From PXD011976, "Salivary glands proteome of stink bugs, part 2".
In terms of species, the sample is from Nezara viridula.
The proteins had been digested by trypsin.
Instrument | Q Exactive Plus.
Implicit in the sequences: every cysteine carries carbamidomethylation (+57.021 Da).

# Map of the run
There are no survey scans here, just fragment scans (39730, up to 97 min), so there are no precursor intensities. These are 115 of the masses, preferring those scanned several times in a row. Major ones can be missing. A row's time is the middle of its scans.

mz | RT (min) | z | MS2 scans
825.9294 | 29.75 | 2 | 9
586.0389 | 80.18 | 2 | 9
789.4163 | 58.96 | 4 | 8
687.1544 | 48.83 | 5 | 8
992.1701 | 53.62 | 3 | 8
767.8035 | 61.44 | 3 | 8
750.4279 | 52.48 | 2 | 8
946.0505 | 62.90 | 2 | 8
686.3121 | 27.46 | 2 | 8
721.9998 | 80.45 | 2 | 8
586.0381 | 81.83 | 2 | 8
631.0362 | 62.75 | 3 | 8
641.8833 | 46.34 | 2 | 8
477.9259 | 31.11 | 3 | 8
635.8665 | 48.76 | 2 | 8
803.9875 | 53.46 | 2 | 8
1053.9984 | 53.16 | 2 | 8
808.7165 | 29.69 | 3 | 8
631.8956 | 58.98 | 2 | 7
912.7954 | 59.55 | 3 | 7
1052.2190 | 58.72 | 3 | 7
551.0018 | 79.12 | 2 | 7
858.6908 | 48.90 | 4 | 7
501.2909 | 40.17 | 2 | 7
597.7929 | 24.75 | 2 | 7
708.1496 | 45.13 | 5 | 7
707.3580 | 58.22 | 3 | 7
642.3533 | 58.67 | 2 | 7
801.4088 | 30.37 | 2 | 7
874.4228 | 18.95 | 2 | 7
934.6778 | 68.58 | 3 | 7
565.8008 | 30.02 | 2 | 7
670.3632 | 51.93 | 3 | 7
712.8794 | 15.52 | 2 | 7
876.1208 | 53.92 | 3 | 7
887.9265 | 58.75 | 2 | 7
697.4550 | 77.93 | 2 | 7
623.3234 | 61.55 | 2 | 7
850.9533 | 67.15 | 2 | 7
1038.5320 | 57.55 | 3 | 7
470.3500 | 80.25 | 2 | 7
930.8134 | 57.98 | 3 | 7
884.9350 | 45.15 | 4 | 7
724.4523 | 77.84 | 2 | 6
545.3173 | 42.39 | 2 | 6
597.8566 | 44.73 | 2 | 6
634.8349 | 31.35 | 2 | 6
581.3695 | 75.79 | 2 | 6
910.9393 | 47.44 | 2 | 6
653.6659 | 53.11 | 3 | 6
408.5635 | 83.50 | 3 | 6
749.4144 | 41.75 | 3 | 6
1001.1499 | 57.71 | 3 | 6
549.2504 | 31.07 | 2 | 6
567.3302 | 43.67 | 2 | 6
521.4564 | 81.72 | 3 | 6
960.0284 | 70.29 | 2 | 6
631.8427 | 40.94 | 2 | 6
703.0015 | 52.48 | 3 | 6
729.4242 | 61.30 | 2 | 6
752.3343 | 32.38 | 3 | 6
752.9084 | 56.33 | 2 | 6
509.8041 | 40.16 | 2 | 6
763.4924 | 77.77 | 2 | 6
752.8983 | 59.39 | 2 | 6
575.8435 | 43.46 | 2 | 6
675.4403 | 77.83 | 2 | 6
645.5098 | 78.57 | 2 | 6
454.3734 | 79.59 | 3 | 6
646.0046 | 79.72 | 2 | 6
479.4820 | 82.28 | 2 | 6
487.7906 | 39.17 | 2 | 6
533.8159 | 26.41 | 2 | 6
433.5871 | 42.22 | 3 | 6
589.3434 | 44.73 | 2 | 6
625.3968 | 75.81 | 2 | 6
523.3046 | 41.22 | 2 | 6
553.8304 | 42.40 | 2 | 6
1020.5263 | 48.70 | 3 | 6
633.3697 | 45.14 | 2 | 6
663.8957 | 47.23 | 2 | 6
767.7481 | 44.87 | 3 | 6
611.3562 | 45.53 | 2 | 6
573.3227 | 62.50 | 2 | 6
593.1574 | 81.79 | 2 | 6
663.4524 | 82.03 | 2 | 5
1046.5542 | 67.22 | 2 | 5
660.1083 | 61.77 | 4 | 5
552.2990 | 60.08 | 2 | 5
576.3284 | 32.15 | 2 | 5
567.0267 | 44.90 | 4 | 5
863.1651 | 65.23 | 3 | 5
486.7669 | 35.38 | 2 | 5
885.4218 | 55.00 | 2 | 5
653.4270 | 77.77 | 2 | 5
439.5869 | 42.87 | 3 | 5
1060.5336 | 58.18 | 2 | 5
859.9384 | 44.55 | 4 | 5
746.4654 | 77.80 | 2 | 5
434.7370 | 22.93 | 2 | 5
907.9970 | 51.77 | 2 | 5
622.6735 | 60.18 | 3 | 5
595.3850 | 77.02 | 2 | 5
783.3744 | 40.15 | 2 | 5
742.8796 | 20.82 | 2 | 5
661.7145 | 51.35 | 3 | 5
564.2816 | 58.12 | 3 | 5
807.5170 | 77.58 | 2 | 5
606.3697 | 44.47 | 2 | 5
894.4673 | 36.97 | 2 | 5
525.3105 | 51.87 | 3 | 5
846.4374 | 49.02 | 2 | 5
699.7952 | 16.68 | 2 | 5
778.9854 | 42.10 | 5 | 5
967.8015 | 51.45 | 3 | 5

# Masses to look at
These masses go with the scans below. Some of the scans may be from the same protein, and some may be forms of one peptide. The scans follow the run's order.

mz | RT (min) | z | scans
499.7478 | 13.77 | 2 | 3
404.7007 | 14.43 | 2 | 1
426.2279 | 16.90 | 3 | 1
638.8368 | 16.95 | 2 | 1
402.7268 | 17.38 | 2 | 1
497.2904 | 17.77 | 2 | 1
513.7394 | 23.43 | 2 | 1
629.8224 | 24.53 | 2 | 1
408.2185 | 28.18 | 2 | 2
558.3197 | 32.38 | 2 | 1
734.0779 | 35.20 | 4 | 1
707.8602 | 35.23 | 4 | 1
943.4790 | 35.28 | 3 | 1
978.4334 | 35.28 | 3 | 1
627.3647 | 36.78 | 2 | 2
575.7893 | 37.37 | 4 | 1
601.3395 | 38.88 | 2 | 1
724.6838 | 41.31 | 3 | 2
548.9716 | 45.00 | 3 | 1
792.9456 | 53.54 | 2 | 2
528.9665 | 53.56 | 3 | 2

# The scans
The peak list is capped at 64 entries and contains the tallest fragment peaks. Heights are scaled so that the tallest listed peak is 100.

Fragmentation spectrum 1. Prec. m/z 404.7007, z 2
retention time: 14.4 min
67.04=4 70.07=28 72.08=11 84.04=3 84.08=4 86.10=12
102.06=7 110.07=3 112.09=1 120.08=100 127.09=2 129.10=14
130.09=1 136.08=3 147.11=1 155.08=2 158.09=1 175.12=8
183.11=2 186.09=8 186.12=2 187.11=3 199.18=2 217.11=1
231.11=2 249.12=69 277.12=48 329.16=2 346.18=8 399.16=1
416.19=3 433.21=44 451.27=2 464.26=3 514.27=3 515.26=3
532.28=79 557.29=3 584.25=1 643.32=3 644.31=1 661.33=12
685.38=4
What each peak is: y1 +R at 175.12; y3 +GN at 346.18; y4 +S at 433.21; y4++ at 217.11; y5 +V at 532.28; y6 +E at 661.33; b2 +FE at 277.12; y1-NH3 at 158.09; y3-NH3 at 329.16; y4-NH3 at 416.19; y5-H2O at 514.27; y5-NH3 at 515.26; y6-H2O at 643.32; a2 at 249.12; internal VS at 187.11; immonium V at 72.08; immonium E-H2O at 84.04; immonium E at 102.06; immonium R-NH3 at 112.09; immonium F at 120.08
Suggested sequence: FEVSGNR
Assignment confidence: 99%

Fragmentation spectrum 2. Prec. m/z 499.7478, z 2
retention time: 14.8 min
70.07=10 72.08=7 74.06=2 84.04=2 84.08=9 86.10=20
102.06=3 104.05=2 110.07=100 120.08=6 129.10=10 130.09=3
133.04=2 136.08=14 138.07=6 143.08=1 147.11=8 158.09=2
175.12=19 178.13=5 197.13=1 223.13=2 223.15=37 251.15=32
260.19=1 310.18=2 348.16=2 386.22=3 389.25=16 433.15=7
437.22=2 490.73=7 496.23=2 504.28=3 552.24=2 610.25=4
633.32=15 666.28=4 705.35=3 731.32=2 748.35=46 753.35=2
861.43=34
What each peak is: y1 +R at 175.12; y3 +TL at 389.25; y4 +D at 504.28; y5 +E at 633.32; y6 +D at 748.35; y7 +L at 861.43; b2 +HL at 251.15; b5 +DED at 610.25; y1-NH3 at 158.09; y6-NH3 at 731.32; b3-H2O at 348.16; a2 at 223.15; immonium T at 74.06; immonium E-H2O at 84.04; immonium L/I at 86.10; immonium E at 102.06; immonium H at 110.07
Suggested sequence: HLDEDTLR
Assignment confidence: 99%

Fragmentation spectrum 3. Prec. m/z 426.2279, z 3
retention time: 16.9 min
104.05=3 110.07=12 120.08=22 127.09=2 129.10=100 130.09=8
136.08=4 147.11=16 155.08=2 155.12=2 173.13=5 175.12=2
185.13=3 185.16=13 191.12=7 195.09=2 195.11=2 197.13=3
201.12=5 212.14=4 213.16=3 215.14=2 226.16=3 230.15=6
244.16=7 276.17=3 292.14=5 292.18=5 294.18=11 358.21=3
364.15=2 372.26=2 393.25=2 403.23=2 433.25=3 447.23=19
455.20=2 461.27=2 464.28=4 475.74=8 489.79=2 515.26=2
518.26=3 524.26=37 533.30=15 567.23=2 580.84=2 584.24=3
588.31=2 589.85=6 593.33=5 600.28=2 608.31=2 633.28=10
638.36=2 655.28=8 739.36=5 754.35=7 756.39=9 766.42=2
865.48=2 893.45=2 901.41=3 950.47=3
What each peak is: y1 +K at 147.11; y2 +F at 294.18; y3 +V at 393.25; y3++ at 197.13; y4 +A at 464.28; y5 +E at 593.33; y6 +Y at 756.39; y7 +H at 893.45; y7++ at 447.23; y8 +G at 950.47; y8++ at 475.74; y9++ +P at 524.26; y10++ +K at 588.31; b2 +TK at 230.15; y1-H2O at 129.10; y1-NH3 at 130.09; y2-H2O at 276.17; y6-NH3 at 739.36; y9-H2O++ at 515.26; b2-H2O at 212.14; internal PG-CO at 127.09; internal PG at 155.08; internal GH at 195.09; internal KP at 226.16; internal PGH at 292.14; internal YEA at 364.15; internal PGHY at 455.20; internal PGHYE at 584.24; internal PGHYEA at 655.28; immonium H at 110.07; immonium F at 120.08; immonium Y at 136.08
Suggested sequence: TKPGHYEAVFK
Assignment confidence: 99%
Probably co-isolated: VLSLVQHEKPK [z=3] - b2 at 213.16; y2 at 244.16; y3 at 372.26; y5 at 638.36; y6 at 766.42; y7 at 865.48

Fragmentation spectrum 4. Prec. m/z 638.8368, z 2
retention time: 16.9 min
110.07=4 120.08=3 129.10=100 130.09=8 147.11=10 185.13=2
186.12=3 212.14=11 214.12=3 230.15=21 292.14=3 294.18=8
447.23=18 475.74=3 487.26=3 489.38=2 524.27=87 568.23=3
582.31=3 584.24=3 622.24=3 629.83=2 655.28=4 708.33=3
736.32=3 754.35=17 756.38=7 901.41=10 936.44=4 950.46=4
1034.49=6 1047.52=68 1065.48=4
Same neutral mass as scan 3, in a different charge state and at about the same time. Recurring here: scan 3's b2, y1, y2, y6, y7++, y8, y8++ and y9++.
What each peak is: y1 +K at 147.11; y2 +F at 294.18; y6 at 756.38; y7++ +H at 447.23; y8 +G at 950.46; y8++ at 475.74; y9 +P at 1047.52; y9++ at 524.27; b2 +TK at 230.15; y1-H2O at 129.10; y1-NH3 at 130.09; b2-H2O at 212.14; parent-H2O++ at 629.83; internal PGH at 292.14; internal PGHYE at 584.24; internal PGHYEA at 655.28; immonium H at 110.07; immonium F at 120.08
Suggested sequence: TKPGHYEAVFK
Assignment confidence: 99%

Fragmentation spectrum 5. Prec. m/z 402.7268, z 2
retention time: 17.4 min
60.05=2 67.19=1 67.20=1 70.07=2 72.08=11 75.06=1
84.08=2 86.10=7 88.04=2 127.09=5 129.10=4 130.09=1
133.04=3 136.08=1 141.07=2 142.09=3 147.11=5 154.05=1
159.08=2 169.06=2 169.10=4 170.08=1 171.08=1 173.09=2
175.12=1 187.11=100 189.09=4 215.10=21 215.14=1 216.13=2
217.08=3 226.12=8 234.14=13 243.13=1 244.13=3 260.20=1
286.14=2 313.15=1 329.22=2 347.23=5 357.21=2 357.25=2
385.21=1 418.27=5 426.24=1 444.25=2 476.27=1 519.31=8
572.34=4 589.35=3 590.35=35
What each peak is: y1 +K at 147.11; y2 +S at 234.14; y3 +L at 347.23; y4 +A at 418.27; y5 +T at 519.31; y6 +A at 590.35; b2 +DV at 215.10; b3 +A at 286.14; y1-H2O at 129.10; y1-NH3 at 130.09; y2-H2O at 216.13; y3-H2O at 329.22; y6-H2O at 572.34; a1 at 88.04; a2 at 187.11; internal AT at 173.09; internal ATA-H2O at 226.12; internal ATA at 244.13; internal ATAL at 357.21; immonium S at 60.05; immonium V at 72.08; immonium K-NH3 at 84.08; immonium L/I at 86.10
Suggested sequence: DVATALSK
Assignment confidence: 99%

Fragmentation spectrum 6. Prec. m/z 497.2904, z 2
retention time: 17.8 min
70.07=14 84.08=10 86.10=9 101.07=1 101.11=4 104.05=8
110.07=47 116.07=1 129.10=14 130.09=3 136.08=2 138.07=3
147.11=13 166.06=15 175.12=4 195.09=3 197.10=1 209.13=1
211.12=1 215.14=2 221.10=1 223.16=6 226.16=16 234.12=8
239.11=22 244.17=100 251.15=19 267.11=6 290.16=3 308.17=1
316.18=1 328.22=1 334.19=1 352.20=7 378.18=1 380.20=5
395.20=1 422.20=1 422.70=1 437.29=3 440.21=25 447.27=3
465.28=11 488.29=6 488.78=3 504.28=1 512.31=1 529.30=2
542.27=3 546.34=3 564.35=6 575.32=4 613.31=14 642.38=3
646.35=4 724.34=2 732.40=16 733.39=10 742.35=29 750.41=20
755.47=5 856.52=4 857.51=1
What each peak is: y1 +K at 147.11; y2 +P at 244.17; y5 +VAD at 529.30; y6 +I at 642.38; y7 +L at 755.47; y8 +T at 856.52; b2 +HT at 239.11; b3 +L at 352.20; b4 +I at 465.28; b5 +V at 564.35; b7 +AD at 750.41; y1-H2O at 129.10; y1-NH3 at 130.09; y2-H2O at 226.16; b2-H2O at 221.10; b3-H2O at 334.19; b4-H2O at 447.27; b5-H2O at 546.34; b7-H2O at 732.40; a2 at 211.12; a4 at 437.29; internal TL at 215.14; internal TLI at 328.22; immonium P at 70.07; immonium K-NH3 at 84.08; immonium L/I at 86.10; immonium K at 101.11; immonium H at 110.07
Suggested sequence: HTLIVADPK
Assignment confidence: 99%
Probably co-isolated: IHEAFYGR [z=2] - y1 at 175.12; b2 at 251.15; b3 at 380.20; y3 at 395.20; y4 at 542.27; y5 at 613.31; y6 at 742.35

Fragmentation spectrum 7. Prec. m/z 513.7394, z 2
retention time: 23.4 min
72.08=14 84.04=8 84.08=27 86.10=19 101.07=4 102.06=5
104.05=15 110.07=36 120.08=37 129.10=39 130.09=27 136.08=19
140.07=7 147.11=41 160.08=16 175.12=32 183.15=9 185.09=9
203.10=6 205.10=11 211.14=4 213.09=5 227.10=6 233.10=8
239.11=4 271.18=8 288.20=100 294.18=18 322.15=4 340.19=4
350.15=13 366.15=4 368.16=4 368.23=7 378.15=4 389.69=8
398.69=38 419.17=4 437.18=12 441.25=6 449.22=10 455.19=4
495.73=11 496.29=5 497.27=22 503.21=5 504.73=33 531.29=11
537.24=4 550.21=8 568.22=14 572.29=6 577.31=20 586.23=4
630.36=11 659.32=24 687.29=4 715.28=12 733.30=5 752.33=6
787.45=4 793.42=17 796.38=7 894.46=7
What each peak is: y1 +K at 147.11; y2 +F at 294.18; y3 +F at 441.25; y4 +M at 572.29; y5 +S at 659.32; y6 +H at 796.38; y6++ at 398.69; y7++ +T at 449.22; b3 +ETH at 368.16; b4 +S at 455.19; b5 +M at 586.23; b6 +F at 733.30; y1-H2O at 129.10; y1-NH3 at 130.09; y6-H2O++ at 389.69; b2-H2O at 213.09; b3-H2O at 350.15; b4-H2O at 437.18; b5-H2O at 568.22; b6-H2O at 715.28; a1 at 102.06; a2 at 203.10; parent-H2O++ at 504.73; internal TH at 239.11; internal SMF at 366.15; internal HSMF at 503.21; immonium E-H2O at 84.04; immonium K-NH3 at 84.08; immonium M at 104.05; immonium H at 110.07; immonium F at 120.08
Suggested sequence: ETHSMFFK
Assignment confidence: 99%

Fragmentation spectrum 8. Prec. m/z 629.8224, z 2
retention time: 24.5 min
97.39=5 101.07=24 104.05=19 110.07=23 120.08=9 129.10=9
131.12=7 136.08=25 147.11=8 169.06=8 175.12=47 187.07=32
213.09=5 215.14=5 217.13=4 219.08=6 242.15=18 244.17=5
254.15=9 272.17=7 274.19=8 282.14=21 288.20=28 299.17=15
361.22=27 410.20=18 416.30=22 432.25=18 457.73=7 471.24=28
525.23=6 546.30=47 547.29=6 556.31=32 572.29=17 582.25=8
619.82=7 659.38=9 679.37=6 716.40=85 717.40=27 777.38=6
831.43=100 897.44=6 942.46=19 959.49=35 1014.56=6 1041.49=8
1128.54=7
What each peak is: y1 +R at 175.12; y2 +V at 274.19; y3 +S at 361.22; y4 +A at 432.25; y5 +N at 546.30; y6 +L at 659.38; y7 +G at 716.40; y8 +D at 831.43; y9 +Q at 959.49; b2 +EG at 187.07; y9-NH3 at 942.46; y9-H2O++ at 471.24; b2-H2O at 169.06; b3-H2O at 282.14; b4-H2O at 410.20; b5-H2O at 525.23; b6-H2O at 582.25; internal LQ at 242.15; internal GLQ at 299.17; immonium Q at 101.07
Suggested sequence: EGLQDGLNASVR
Assignment confidence: 99%

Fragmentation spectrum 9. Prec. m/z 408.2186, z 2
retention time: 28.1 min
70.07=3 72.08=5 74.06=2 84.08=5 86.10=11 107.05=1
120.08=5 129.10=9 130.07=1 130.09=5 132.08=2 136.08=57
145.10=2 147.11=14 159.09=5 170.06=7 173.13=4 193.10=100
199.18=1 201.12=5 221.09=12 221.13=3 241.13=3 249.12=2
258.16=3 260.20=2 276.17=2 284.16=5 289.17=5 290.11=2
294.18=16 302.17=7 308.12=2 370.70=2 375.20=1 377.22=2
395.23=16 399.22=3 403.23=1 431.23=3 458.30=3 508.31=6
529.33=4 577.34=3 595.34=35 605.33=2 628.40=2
What each peak is: y1 +K at 147.11; y2 +F at 294.18; y3 +T at 395.23; y4 +L at 508.31; y5 +S at 595.34; b2 +GY at 221.09; b3 +S at 308.12; y1-H2O at 129.10; y1-NH3 at 130.09; y2-H2O at 276.17; y3-H2O at 377.22; y5-H2O at 577.34; y5-H2O++ at 289.17; y6-H2O++ at 370.70; b3-H2O at 290.11; a2 at 193.10; internal SL-CO at 173.13; internal SL at 201.12; internal TF-CO at 221.13; internal TF at 249.12; internal SLT-H2O at 284.16; internal SLT at 302.17; immonium T at 74.06; immonium K-NH3 at 84.08; immonium L/I at 86.10; immonium F at 120.08; immonium Y at 136.08
Suggested sequence: GYSLTFK
Assignment confidence: 99%

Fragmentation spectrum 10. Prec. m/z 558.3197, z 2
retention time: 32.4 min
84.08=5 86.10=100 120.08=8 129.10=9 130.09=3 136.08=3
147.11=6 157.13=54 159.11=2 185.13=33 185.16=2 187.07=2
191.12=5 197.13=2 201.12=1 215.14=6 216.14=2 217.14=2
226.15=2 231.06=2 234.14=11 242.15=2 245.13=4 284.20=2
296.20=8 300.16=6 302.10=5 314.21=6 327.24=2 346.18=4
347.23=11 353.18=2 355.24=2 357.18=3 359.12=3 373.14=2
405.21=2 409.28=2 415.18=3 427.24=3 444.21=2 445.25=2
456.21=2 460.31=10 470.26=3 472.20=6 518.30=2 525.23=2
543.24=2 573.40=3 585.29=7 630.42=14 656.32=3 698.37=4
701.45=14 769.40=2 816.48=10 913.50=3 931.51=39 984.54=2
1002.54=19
What each peak is: y1 +K at 147.11; y2 +S at 234.14; y3 +L at 347.23; y4 +L at 460.31; y5 +L at 573.40; y6 +G at 630.42; y7 +A at 701.45; y8 +D at 816.48; y9 +D at 931.51; y10 +A at 1002.54; b2 +LA at 185.13; b3 +D at 300.16; b4 +D at 415.18; b6 +AG at 543.24; b7 +L at 656.32; b8 +L at 769.40; y1-H2O at 129.10; y1-NH3 at 130.09; y2-H2O at 216.14; y9-H2O at 913.50; y10-H2O at 984.54; b6-H2O at 525.23; a2 at 157.13; internal AD at 187.07; internal LS at 201.12; internal DD at 231.06; internal AGL at 242.15; internal GLL at 284.20; internal LLS-H2O at 296.20; internal ADD at 302.10; internal LLS at 314.21; internal AGLL at 355.24; internal DAGL at 357.18; internal DDAG at 359.12; internal ADDA at 373.14; immonium K-NH3 at 84.08; immonium L/I at 86.10
Suggested sequence: LADDAGLLLSK
Assignment confidence: 99%

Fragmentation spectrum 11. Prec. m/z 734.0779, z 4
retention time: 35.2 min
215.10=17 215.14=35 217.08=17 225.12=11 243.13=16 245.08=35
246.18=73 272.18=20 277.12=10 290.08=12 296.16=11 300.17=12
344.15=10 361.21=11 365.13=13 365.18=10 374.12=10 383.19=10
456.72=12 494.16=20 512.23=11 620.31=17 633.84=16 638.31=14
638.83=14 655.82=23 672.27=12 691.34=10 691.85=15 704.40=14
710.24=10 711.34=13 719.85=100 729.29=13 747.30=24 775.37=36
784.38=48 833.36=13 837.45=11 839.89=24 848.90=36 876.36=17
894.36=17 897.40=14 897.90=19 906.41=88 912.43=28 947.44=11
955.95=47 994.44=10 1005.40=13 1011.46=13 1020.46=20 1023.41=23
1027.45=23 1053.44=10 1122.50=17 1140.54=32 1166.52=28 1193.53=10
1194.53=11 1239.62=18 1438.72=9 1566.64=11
What each peak is: y2 +VK at 246.18; y3 +D at 361.21; y5 +NY at 638.31; y6 +H at 775.37; y7 +H at 912.43; y7++ at 456.72; y8 +D at 1027.45; y9 +I at 1140.54; y10 +V at 1239.62; y10++ at 620.31; y11++ +A at 655.82; y12++ +A at 691.34; y13 +G at 1438.72; y13++ at 719.85; y14++ +E at 784.38; y15++ +E at 848.90; y16++ +D at 906.41; y17++ +V at 955.95; y18++ +E at 1020.46; y20++ +GF at 1122.50; b2 +EL at 243.13; b7 at 747.30; b8 +F at 894.36; b9 +E at 1023.41; y13-NH3++ at 711.34; y15-H2O++ at 839.89; y16-H2O++ at 897.40; y16-NH3++ at 897.90; y17-NH3++ at 947.44; y18-H2O++ at 1011.46; y21-H2O++ at 1193.53; b2-H2O at 225.12; b3-H2O at 296.16; b4-H2O at 383.19; b5-H2O at 512.23; b6-H2O at 672.27; b7-H2O at 729.29; b8-H2O at 876.36; b9-H2O at 1005.40; a2 at 215.14; internal VD at 215.10; internal SE at 217.08; internal DE at 245.08; internal FE at 277.12; internal EC at 290.08; internal EVD at 344.15; internal CGF at 365.13; internal DEE at 374.12; y12++ iso1 at 691.85
Suggested sequence: ELASECGFEVDEEGAAVIDHHNYDVK
Assignment confidence: 99%

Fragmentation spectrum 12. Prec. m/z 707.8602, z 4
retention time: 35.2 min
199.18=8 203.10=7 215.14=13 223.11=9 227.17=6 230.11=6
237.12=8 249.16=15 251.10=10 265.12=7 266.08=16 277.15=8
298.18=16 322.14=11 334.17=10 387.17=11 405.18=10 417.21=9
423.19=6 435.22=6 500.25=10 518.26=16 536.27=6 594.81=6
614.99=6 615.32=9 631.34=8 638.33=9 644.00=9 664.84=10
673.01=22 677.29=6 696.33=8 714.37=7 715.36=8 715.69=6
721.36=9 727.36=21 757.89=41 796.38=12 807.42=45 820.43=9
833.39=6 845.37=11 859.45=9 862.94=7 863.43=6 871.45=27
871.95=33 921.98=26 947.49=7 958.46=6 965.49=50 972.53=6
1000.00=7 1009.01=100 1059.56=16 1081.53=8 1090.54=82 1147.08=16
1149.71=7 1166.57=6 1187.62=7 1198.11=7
What each peak is: y5 at 696.33; y6 +H at 833.39; y10++ at 664.84; y11++ +V at 714.37; y12++ +S at 757.89; y13++ +V at 807.42; y14++ +Q at 871.45; y15++ +T at 921.98; y15+++ at 614.99; y16++ +S at 965.49; y16+++ at 644.00; y17++ +S at 1009.01; y17+++ at 673.01; y18++ +Y at 1090.54; y18+++ at 727.36; y19++ +L at 1147.08; b3 +IGY at 334.17; b4 +T at 435.22; b5 +T at 536.27; y14-NH3++ at 862.94; y17-H2O++ at 1000.00; y18-H2O++ at 1081.53; b5-H2O at 518.26; b6-H2O at 631.34; internal TT at 203.10; internal TL at 215.14; internal YS-CO at 223.11; internal TQ at 230.11; internal YT-CO at 237.12; internal LY-CO at 249.16; internal YS at 251.10; internal YT at 265.12; internal LY at 277.15; internal GYT at 322.14; internal GYTT at 423.19; y15+++ iso1 at 615.32; y14++ iso1 at 871.95
Suggested sequence: IGYTTLYSSTQVSVRPLEHTQYER
Assignment confidence: 99%

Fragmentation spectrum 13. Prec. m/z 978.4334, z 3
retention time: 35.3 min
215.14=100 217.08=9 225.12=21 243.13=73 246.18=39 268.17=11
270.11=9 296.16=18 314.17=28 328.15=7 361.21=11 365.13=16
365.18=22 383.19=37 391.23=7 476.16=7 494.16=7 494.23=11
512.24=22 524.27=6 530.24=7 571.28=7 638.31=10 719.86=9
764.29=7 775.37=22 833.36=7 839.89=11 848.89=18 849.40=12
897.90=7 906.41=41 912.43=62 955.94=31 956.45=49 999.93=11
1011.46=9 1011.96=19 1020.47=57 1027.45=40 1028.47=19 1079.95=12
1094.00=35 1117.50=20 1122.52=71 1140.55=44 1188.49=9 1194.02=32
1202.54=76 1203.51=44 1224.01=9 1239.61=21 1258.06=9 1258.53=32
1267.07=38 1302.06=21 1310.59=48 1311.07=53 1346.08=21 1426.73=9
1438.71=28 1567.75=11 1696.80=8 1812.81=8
The same neutral mass as scan 11, at another charge and at about the same time. Shared peaks include scan 11's y10, y13, y13++, y15++, y16++, y17++, y18++ and y20++.
What each peak is: y2 +VK at 246.18; y3 +D at 361.21; y4 +Y at 524.27; y5 +N at 638.31; y6 +H at 775.37; y7 +H at 912.43; y8 +D at 1027.45; y9 +I at 1140.55; y10 +V at 1239.61; y13 +GAA at 1438.71; y13++ at 719.86; y14 +E at 1567.75; y15 +E at 1696.80; y15++ at 848.89; y16++ +D at 906.41; y17++ +V at 955.94; y18++ +E at 1020.47; y19++ +F at 1094.00; y20++ +G at 1122.52; y21++ +C at 1202.54; y22++ +E at 1267.07; y23++ +S at 1310.59; y24++ +A at 1346.08; b2 +EL at 243.13; b3 +A at 314.17; b5 +SE at 530.24; b20++ at 1079.95; y15-H2O++ at 839.89; y16-NH3++ at 897.90; y18-H2O++ at 1011.46; y18-NH3++ at 1011.96; y21-NH3++ at 1194.02; y22-H2O++ at 1258.06; y22-NH3++ at 1258.53; y23-NH3++ at 1302.06; b2-H2O at 225.12; b3-H2O at 296.16; b4-H2O at 383.19; b5-H2O at 512.24; a2 at 215.14; internal SE at 217.08; internal CGF at 365.13; y17++ iso1 at 956.45
Suggested sequence: ELASECGFEVDEEGAAVIDHHNYDVK
Assignment confidence: 99%

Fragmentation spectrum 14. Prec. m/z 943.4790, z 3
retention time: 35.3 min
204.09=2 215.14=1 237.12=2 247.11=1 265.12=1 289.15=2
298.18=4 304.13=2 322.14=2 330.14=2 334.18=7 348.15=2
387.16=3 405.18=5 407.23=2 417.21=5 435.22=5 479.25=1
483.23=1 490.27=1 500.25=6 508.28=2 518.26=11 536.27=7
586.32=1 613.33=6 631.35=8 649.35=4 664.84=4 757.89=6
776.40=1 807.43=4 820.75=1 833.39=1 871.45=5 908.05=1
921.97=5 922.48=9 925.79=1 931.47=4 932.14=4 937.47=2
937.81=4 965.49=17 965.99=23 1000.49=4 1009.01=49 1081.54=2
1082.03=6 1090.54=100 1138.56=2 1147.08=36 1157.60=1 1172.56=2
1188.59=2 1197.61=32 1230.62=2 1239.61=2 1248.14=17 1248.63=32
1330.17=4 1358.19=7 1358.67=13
Same neutral mass as scan 12, at another charge and at about the same time. The peaks in common include scan 12's y12++, y13++, y14++, y15++, y16++, y17++, y18++ and y19++.
What each peak is: y6 at 833.39; y9 +PLE at 1172.56; y10++ +R at 664.84; y12++ +SV at 757.89; y13++ +V at 807.43; y14++ +Q at 871.45; y15++ +T at 921.97; y16++ +S at 965.49; y17++ +S at 1009.01; y18++ +Y at 1090.54; y19++ +L at 1147.08; y20++ +T at 1197.61; y21++ +T at 1248.14; y23++ +GY at 1358.19; b3 +IGY at 334.18; b4 +T at 435.22; b5 +T at 536.27; b6 +L at 649.35; y17-NH3++ at 1000.49; y18-H2O++ at 1081.54; y18-NH3++ at 1082.03; y19-NH3++ at 1138.56; y20-H2O++ at 1188.59; y21-NH3++ at 1239.61; b4-H2O at 417.21; b5-H2O at 518.26; b6-H2O at 631.35; a4 at 407.23; a5 at 508.28; parent-H2O+++ at 937.47; parent-NH3+++ at 937.81; internal TL at 215.14; internal YT-CO at 237.12; internal YT-H2O at 247.11; internal YT at 265.12; internal GYT-H2O at 304.13; internal GYT at 322.14; internal YTTL at 479.25; y15++ iso1 at 922.48; y16++ iso1 at 965.99
Suggested sequence: IGYTTLYSSTQVSVRPLEHTQYER
Assignment confidence: 99%

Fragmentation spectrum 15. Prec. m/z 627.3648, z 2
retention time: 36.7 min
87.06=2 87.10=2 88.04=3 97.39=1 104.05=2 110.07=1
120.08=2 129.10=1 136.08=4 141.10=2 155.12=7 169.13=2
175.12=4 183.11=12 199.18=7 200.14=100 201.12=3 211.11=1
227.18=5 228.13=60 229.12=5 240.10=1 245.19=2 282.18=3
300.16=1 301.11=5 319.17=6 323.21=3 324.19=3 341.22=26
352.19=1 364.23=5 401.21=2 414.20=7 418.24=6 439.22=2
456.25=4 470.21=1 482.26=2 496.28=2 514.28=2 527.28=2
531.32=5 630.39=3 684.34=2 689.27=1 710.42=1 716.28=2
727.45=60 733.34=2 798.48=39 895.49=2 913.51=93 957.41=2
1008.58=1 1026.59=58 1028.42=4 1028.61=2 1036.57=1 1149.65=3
What each peak is: y1 +R at 175.12; y3 +GS at 319.17; y4 +V at 418.24; y5 +I at 531.32; y6 +V at 630.39; y7 +P at 727.45; y7++ at 364.23; y8 +A at 798.48; y9 +D at 913.51; y10 +I at 1026.59; b2 +NL at 228.13; b3 +I at 341.22; b4 +D at 456.25; b5 +A at 527.28; y4-NH3 at 401.21; y7-NH3 at 710.42; y9-H2O at 895.49; y10-H2O at 1008.58; b2-NH3 at 211.11; b3-H2O at 323.21; b3-NH3 at 324.19; b4-NH3 at 439.22; a1 at 87.06; a2 at 200.14; internal LI-CO at 199.18; internal ID-CO at 201.12; internal LI at 227.18; internal ID at 229.12; internal IDA at 300.16; immonium D at 88.04
Suggested sequence: NLIDAPVIVGSR
Assignment confidence: 99%

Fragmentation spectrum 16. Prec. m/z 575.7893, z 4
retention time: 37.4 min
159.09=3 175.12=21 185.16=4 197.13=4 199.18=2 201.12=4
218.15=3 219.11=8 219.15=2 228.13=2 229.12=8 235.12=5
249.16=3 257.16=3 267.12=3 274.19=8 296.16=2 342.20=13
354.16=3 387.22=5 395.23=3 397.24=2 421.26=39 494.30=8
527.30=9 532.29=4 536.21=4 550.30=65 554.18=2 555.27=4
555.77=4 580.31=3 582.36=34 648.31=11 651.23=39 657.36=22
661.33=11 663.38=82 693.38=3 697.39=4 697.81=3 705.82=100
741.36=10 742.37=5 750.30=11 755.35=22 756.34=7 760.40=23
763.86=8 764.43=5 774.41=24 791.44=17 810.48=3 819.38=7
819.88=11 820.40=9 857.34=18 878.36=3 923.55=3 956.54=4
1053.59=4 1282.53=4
What each peak is: y1 +R at 175.12; y2 +V at 274.19; y3 +F at 421.26; y4 +E at 550.30; y5 +L at 663.38; y6 +Q at 791.44; y14++ at 820.40; b3++ +KTS at 159.09; b6 +TGW at 661.33; b7 +V at 760.40; b10++ +PHD at 555.27; b12++ +AD at 648.31; b13++ +D at 705.82; b14++ +V at 755.35; b15++ +Q at 819.38; y2-NH3 at 257.16; y4-H2O at 532.29; y6-NH3 at 774.41; y6-H2O++ at 387.22; internal VP at 197.13; internal VQ at 228.13; internal PH at 235.12; internal PHDAD at 536.21; internal PHDADD at 651.23; b10++ iso1 at 555.77; b15++ iso1 at 819.88
Suggested sequence: KTSTGWVPHDADDVQLEFVR
Assignment confidence: 99%

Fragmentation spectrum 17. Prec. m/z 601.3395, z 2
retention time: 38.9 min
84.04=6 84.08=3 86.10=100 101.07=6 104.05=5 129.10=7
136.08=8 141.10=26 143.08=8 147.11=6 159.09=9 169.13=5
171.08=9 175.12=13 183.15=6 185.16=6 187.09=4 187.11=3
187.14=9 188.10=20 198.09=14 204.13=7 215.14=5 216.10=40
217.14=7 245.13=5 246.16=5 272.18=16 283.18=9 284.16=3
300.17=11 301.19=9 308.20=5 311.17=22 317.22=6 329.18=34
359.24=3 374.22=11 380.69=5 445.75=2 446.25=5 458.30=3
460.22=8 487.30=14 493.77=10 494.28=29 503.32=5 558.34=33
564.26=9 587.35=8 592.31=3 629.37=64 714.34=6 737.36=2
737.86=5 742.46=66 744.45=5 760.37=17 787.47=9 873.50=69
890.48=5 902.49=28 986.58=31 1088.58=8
What each peak is: y1 +R at 175.12; y2 +A at 246.16; y3 +Q at 374.22; y4 +L at 487.30; y5 +A at 558.34; y6 +A at 629.37; y7 +L at 742.46; y8 +M at 873.50; y9 +L at 986.58; b2 +NT at 216.10; b3 +L at 329.18; b4 +M at 460.22; b2-H2O at 198.09; b3-H2O at 311.17; a2 at 188.10; a3 at 301.19; internal AA at 143.08; internal TL-CO at 187.14; internal TL at 215.14; internal LM-CO at 217.14; internal LM at 245.13; immonium Q-NH3 at 84.04; immonium L/I at 86.10; immonium Q at 101.07; immonium M at 104.05
Suggested sequence: NTLMLAALQAR
Assignment confidence: 99%

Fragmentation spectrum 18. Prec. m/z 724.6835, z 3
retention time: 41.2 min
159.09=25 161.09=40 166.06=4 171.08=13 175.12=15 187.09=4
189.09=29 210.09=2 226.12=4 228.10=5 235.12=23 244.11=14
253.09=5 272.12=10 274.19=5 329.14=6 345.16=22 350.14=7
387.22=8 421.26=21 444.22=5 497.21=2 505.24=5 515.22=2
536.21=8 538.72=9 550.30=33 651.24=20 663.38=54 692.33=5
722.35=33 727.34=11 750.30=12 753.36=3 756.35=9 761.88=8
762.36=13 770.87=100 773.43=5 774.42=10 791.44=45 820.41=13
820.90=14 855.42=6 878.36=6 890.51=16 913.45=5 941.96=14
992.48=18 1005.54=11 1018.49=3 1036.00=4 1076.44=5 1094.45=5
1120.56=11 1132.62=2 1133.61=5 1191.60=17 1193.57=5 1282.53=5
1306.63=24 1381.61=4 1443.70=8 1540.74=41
Compared with scan 16, the neutral mass is about 128.10 Da lighter. Shared peaks include that scan's y1, y2, y3, y4, y5, y6 and y14++.
What each peak is: y1 +R at 175.12; y2 +V at 274.19; y3 +F at 421.26; y4 +E at 550.30; y5 +L at 663.38; y6 +Q at 791.44; y7 +V at 890.51; y8 +D at 1005.54; y9 +D at 1120.56; y10 +A at 1191.60; y11 +D at 1306.63; y12 +H at 1443.70; y12++ at 722.35; y13 +P at 1540.74; y13++ at 770.87; y14++ +V at 820.41; y15++ +W at 913.45; y16++ +G at 941.96; y17++ +T at 992.48; y18++ +S at 1036.00; b2 +TS at 189.09; b12 at 1282.53; b13 +V at 1381.61; y6-H2O at 773.43; y6-NH3 at 774.42; y6-H2O++ at 387.22; y13-NH3++ at 762.36; b2-H2O at 171.08; b3-H2O at 272.12; b4-H2O at 329.14; b5-H2O at 515.22; a2 at 161.09; internal PH at 235.12; internal GW at 244.11; internal HD at 253.09; internal TGW at 345.16; internal PHD at 350.14; internal TGWV at 444.22; internal PHDAD at 536.21; internal PHDADD at 651.24; immonium W at 159.09; y14++ iso1 at 820.90
Suggested sequence: TSTGWVPHDADDVQLEFVR
Assignment confidence: 99%

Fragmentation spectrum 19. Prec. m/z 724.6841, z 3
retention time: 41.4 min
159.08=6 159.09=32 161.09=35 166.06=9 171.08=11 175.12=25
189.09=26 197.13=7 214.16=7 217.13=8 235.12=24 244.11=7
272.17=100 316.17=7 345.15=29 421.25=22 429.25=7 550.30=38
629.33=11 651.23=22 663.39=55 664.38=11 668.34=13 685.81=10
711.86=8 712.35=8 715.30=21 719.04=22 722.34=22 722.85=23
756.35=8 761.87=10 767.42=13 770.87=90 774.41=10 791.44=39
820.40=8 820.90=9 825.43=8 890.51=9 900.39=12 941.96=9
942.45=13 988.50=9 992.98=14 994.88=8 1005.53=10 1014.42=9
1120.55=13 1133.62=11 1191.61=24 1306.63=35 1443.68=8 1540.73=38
Same precursor as scan 18 and at about the same time. The peaks in common include that scan's y10, y11, y12, y12++, y13, y13++, y14++ and y16++.
What each peak is: y1 +R at 175.12; y3 +FV at 421.25; y4 +E at 550.30; y5 +L at 663.39; y6 +Q at 791.44; y7 +V at 890.51; y8 +D at 1005.53; y9 +D at 1120.55; y10 +A at 1191.61; y11 +D at 1306.63; y12 +H at 1443.68; y12++ at 722.34; y13 +P at 1540.73; y13++ at 770.87; y14++ +V at 820.40; y16++ +GW at 941.96; b2 +TS at 189.09; y6-NH3 at 774.41; y8-NH3 at 988.50; y13-H2O++ at 761.87; b2-H2O at 171.08; a2 at 161.09; internal VP at 197.13; internal PH at 235.12; internal GW at 244.11; internal TGW at 345.15; internal PHDADD at 651.23; immonium W at 159.09; y12++ iso1 at 722.85; y14++ iso1 at 820.90
Suggested sequence: TSTGWVPHDADDVQLEFVR
Assignment confidence: 99%

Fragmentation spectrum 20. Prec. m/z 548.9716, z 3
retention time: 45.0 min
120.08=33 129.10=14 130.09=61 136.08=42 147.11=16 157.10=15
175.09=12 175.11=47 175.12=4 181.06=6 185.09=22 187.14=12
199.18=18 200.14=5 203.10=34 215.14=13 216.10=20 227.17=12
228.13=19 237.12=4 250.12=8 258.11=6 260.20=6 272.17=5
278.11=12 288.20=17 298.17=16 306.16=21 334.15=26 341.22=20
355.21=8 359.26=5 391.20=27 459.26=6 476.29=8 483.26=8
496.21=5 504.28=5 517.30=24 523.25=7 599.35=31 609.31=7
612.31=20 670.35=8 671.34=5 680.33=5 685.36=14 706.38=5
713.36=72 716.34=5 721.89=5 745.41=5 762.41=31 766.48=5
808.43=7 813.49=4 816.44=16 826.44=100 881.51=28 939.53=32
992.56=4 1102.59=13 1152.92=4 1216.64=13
What each peak is: y1 +K at 147.11; y3 +HA at 355.21; y4 +Q at 483.26; y5 +E at 612.31; y6 +T at 713.36; y7 +L at 826.44; y8 +I at 939.53; y9 +Y at 1102.59; y10 +N at 1216.64; y12++ +LL at 721.89; b2 +TT at 203.10; b6 at 706.38; y1-H2O at 129.10; y1-NH3 at 130.09; y2-H2O at 200.14; y7-H2O at 808.43; b2-H2O at 185.09; b3-H2O at 298.17; a2 at 175.11; internal TL-CO at 187.14; internal LL-CO at 199.18; internal TL at 215.14; internal LL at 227.17; internal LN at 228.13; internal NY-CO at 250.12; internal EQ at 258.11; internal NY at 278.11; internal LLN at 341.22; internal LNY at 391.20; internal TEQH at 496.21; internal LLNY at 504.28; immonium Y at 136.08
Suggested sequence: TTLLNYILTEQHAK
Assignment confidence: 99%

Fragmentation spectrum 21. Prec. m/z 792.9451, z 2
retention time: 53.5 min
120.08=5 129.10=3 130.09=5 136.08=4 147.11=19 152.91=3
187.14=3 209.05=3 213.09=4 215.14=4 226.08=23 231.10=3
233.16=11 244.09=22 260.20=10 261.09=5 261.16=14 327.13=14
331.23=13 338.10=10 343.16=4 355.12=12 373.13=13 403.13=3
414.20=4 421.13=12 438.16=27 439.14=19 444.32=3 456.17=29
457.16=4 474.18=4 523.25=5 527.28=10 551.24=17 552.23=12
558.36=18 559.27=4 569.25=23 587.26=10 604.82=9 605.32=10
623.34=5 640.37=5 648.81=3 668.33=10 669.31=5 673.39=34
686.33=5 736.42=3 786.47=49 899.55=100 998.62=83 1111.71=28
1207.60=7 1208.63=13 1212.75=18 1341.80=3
What each peak is: y1 +K at 147.11; y2 +I at 260.20; y3 +A at 331.23; y4 +L at 444.32; y5 +N at 558.36; y6 +D at 673.39; y7 +L at 786.47; y8 +L at 899.55; y9 +V at 998.62; y10 +L at 1111.71; y11 +T at 1212.75; y12 +E at 1341.80; b2 +EN at 244.09; b3 +E at 373.13; b4 +T at 474.18; b5 +L at 587.26; b6 +V at 686.33; y1-H2O at 129.10; y1-NH3 at 130.09; b2-H2O at 226.08; b3-H2O at 355.12; b4-H2O at 456.17; b4-NH3 at 457.16; b5-H2O at 569.25; b6-H2O at 668.33; b6-NH3 at 669.31; a5 at 559.27; internal TL-CO at 187.14; internal ET-H2O at 213.09; internal TL at 215.14; internal ET at 231.10; internal LDN at 343.16; internal DNLA at 414.20
Suggested sequence: ENETLVLLDNLAIK
Assignment confidence: 99%

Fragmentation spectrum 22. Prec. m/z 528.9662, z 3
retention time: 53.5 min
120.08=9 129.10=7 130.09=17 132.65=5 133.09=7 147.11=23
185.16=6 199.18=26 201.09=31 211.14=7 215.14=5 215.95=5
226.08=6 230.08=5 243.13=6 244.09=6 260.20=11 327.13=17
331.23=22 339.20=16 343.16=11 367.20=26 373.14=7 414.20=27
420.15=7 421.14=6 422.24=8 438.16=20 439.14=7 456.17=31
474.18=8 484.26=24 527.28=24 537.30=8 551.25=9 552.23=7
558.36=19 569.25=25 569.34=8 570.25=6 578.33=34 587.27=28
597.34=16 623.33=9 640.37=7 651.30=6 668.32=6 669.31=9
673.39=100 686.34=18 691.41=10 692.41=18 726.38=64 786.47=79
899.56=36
The same neutral mass as scan 21, in a different charge state and at about the same time. The peaks in common include that scan's b6, y1, y2, y3, y5, y6, y7 and y8.
What each peak is: y1 +K at 147.11; y2 +I at 260.20; y3 +A at 331.23; y5 +NL at 558.36; y6 +D at 673.39; y7 +L at 786.47; y8 +L at 899.56; b2 +EN at 244.09; b3 +E at 373.14; b4 +T at 474.18; b5 +L at 587.27; b6 +V at 686.34; y1-H2O at 129.10; y1-NH3 at 130.09; b2-H2O at 226.08; b4-H2O at 456.17; b5-H2O at 569.25; b6-H2O at 668.32; b6-NH3 at 669.31; internal TL at 215.14; internal DN at 230.08; internal LDN at 343.16; internal DNLA at 414.20
Suggested sequence: ENETLVLLDNLAIK
Assignment confidence: 99%

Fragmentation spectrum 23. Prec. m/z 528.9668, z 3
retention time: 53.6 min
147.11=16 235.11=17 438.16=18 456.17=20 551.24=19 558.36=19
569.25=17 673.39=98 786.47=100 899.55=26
The same precursor as scan 22 and at about the same time. The peaks in common include that scan's y1, y5, y6, y7 and y8.
What each peak is: y1 +K at 147.11; y5 at 558.36; y6 +D at 673.39; y7 +L at 786.47; y8 +L at 899.55; b4-H2O at 456.17; b5-H2O at 569.25
Suggested sequence: ENETLVLLDNLAIK
Assignment confidence: 90%

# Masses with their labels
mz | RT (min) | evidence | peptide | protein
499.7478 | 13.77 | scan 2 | HLDEDTLR | Uncharacterized protein (A0A9P0EEK5)
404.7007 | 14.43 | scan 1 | FEVSGNR | Dolichyl-diphosphooligosaccharide--protein glycosyltransferase 48 kDa subunit (A0A9P0H8L3)
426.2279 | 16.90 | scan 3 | TKPGHYEAVFK | Dolichyl-diphosphooligosaccharide--protein glycosyltransferase 48 kDa subunit (A0A9P0H8L3)
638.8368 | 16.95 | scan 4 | TKPGHYEAVFK | Dolichyl-diphosphooligosaccharide--protein glycosyltransferase 48 kDa subunit (A0A9P0H8L3)
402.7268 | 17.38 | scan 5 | DVATALSK | Dolichyl-diphosphooligosaccharide--protein glycosyltransferase 48 kDa subunit (A0A9P0H8L3)
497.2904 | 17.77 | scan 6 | HTLIVADPK | Dolichyl-diphosphooligosaccharide--protein glycosyltransferase 48 kDa subunit (A0A9P0H8L3)
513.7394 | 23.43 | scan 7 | ETHSMFFK | Dolichyl-diphosphooligosaccharide--protein glycosyltransferase 48 kDa subunit (A0A9P0H8L3)
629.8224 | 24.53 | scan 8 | EGLQDGLNASVR | Uncharacterized protein (A0A9P0EEK5)
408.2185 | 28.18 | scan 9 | GYSLTFK | Dolichyl-diphosphooligosaccharide--protein glycosyltransferase 48 kDa subunit (A0A9P0H8L3)
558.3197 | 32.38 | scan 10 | LADDAGLLLSK | Dolichyl-diphosphooligosaccharide--protein glycosyltransferase 48 kDa subunit (A0A9P0H8L3)
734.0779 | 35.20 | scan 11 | ELASECGFEVDEEGAAVIDHHNYDVK | Dolichyl-diphosphooligosaccharide--protein glycosyltransferase 48 kDa subunit (A0A9P0H8L3)
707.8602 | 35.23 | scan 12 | IGYTTLYSSTQVSVRPLEHTQYER | Dolichyl-diphosphooligosaccharide--protein glycosyltransferase 48 kDa subunit (A0A9P0H8L3)
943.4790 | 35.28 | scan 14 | IGYTTLYSSTQVSVRPLEHTQYER | Dolichyl-diphosphooligosaccharide--protein glycosyltransferase 48 kDa subunit (A0A9P0H8L3)
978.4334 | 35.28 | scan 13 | ELASECGFEVDEEGAAVIDHHNYDVK | Dolichyl-diphosphooligosaccharide--protein glycosyltransferase 48 kDa subunit (A0A9P0H8L3)
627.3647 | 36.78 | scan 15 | NLIDAPVIVGSR | Dolichyl-diphosphooligosaccharide--protein glycosyltransferase 48 kDa subunit (A0A9P0H8L3)
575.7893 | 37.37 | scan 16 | KTSTGWVPHDADDVQLEFVR | Dolichyl-diphosphooligosaccharide--protein glycosyltransferase 48 kDa subunit (A0A9P0H8L3)
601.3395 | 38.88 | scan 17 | NTLMLAALQAR | Dolichyl-diphosphooligosaccharide--protein glycosyltransferase 48 kDa subunit (A0A9P0H8L3)
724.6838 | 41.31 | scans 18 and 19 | TSTGWVPHDADDVQLEFVR | Dolichyl-diphosphooligosaccharide--protein glycosyltransferase 48 kDa subunit (A0A9P0H8L3)
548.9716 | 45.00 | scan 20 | TTLLNYILTEQHAK | Uncharacterized protein (A0A9P0EEK5)
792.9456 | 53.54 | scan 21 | ENETLVLLDNLAIK | Dolichyl-diphosphooligosaccharide--protein glycosyltransferase 48 kDa subunit (A0A9P0H8L3)
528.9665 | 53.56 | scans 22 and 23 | ENETLVLLDNLAIK | Dolichyl-diphosphooligosaccharide--protein glycosyltransferase 48 kDa subunit (A0A9P0H8L3)

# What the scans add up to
- Scans 1, 3, 4, 5, 6, 7, 9, 10, 11, 12, 13, 14, 15, 16, 17, 18, 19, 21, 22 and 23: 14 peptides of Dolichyl-diphosphooligosaccharide--protein glycosyltransferase 48 kDa subunit (NEZAVI_LOCUS7137, A0A9P0H8L3). These scans cover residues 24-45, 51-68, 120-145, 150-170, 220-230, 261-275, 318-337, 349-359 and 376-399 of its 438 residues.
- Scans 2, 8 and 20: 3 peptides of Uncharacterized protein (NEZAVI_LOCUS5391, A0A9P0EEK5). These scans cover residues 32-45, 156-167 and 335-342 of its 354 residues.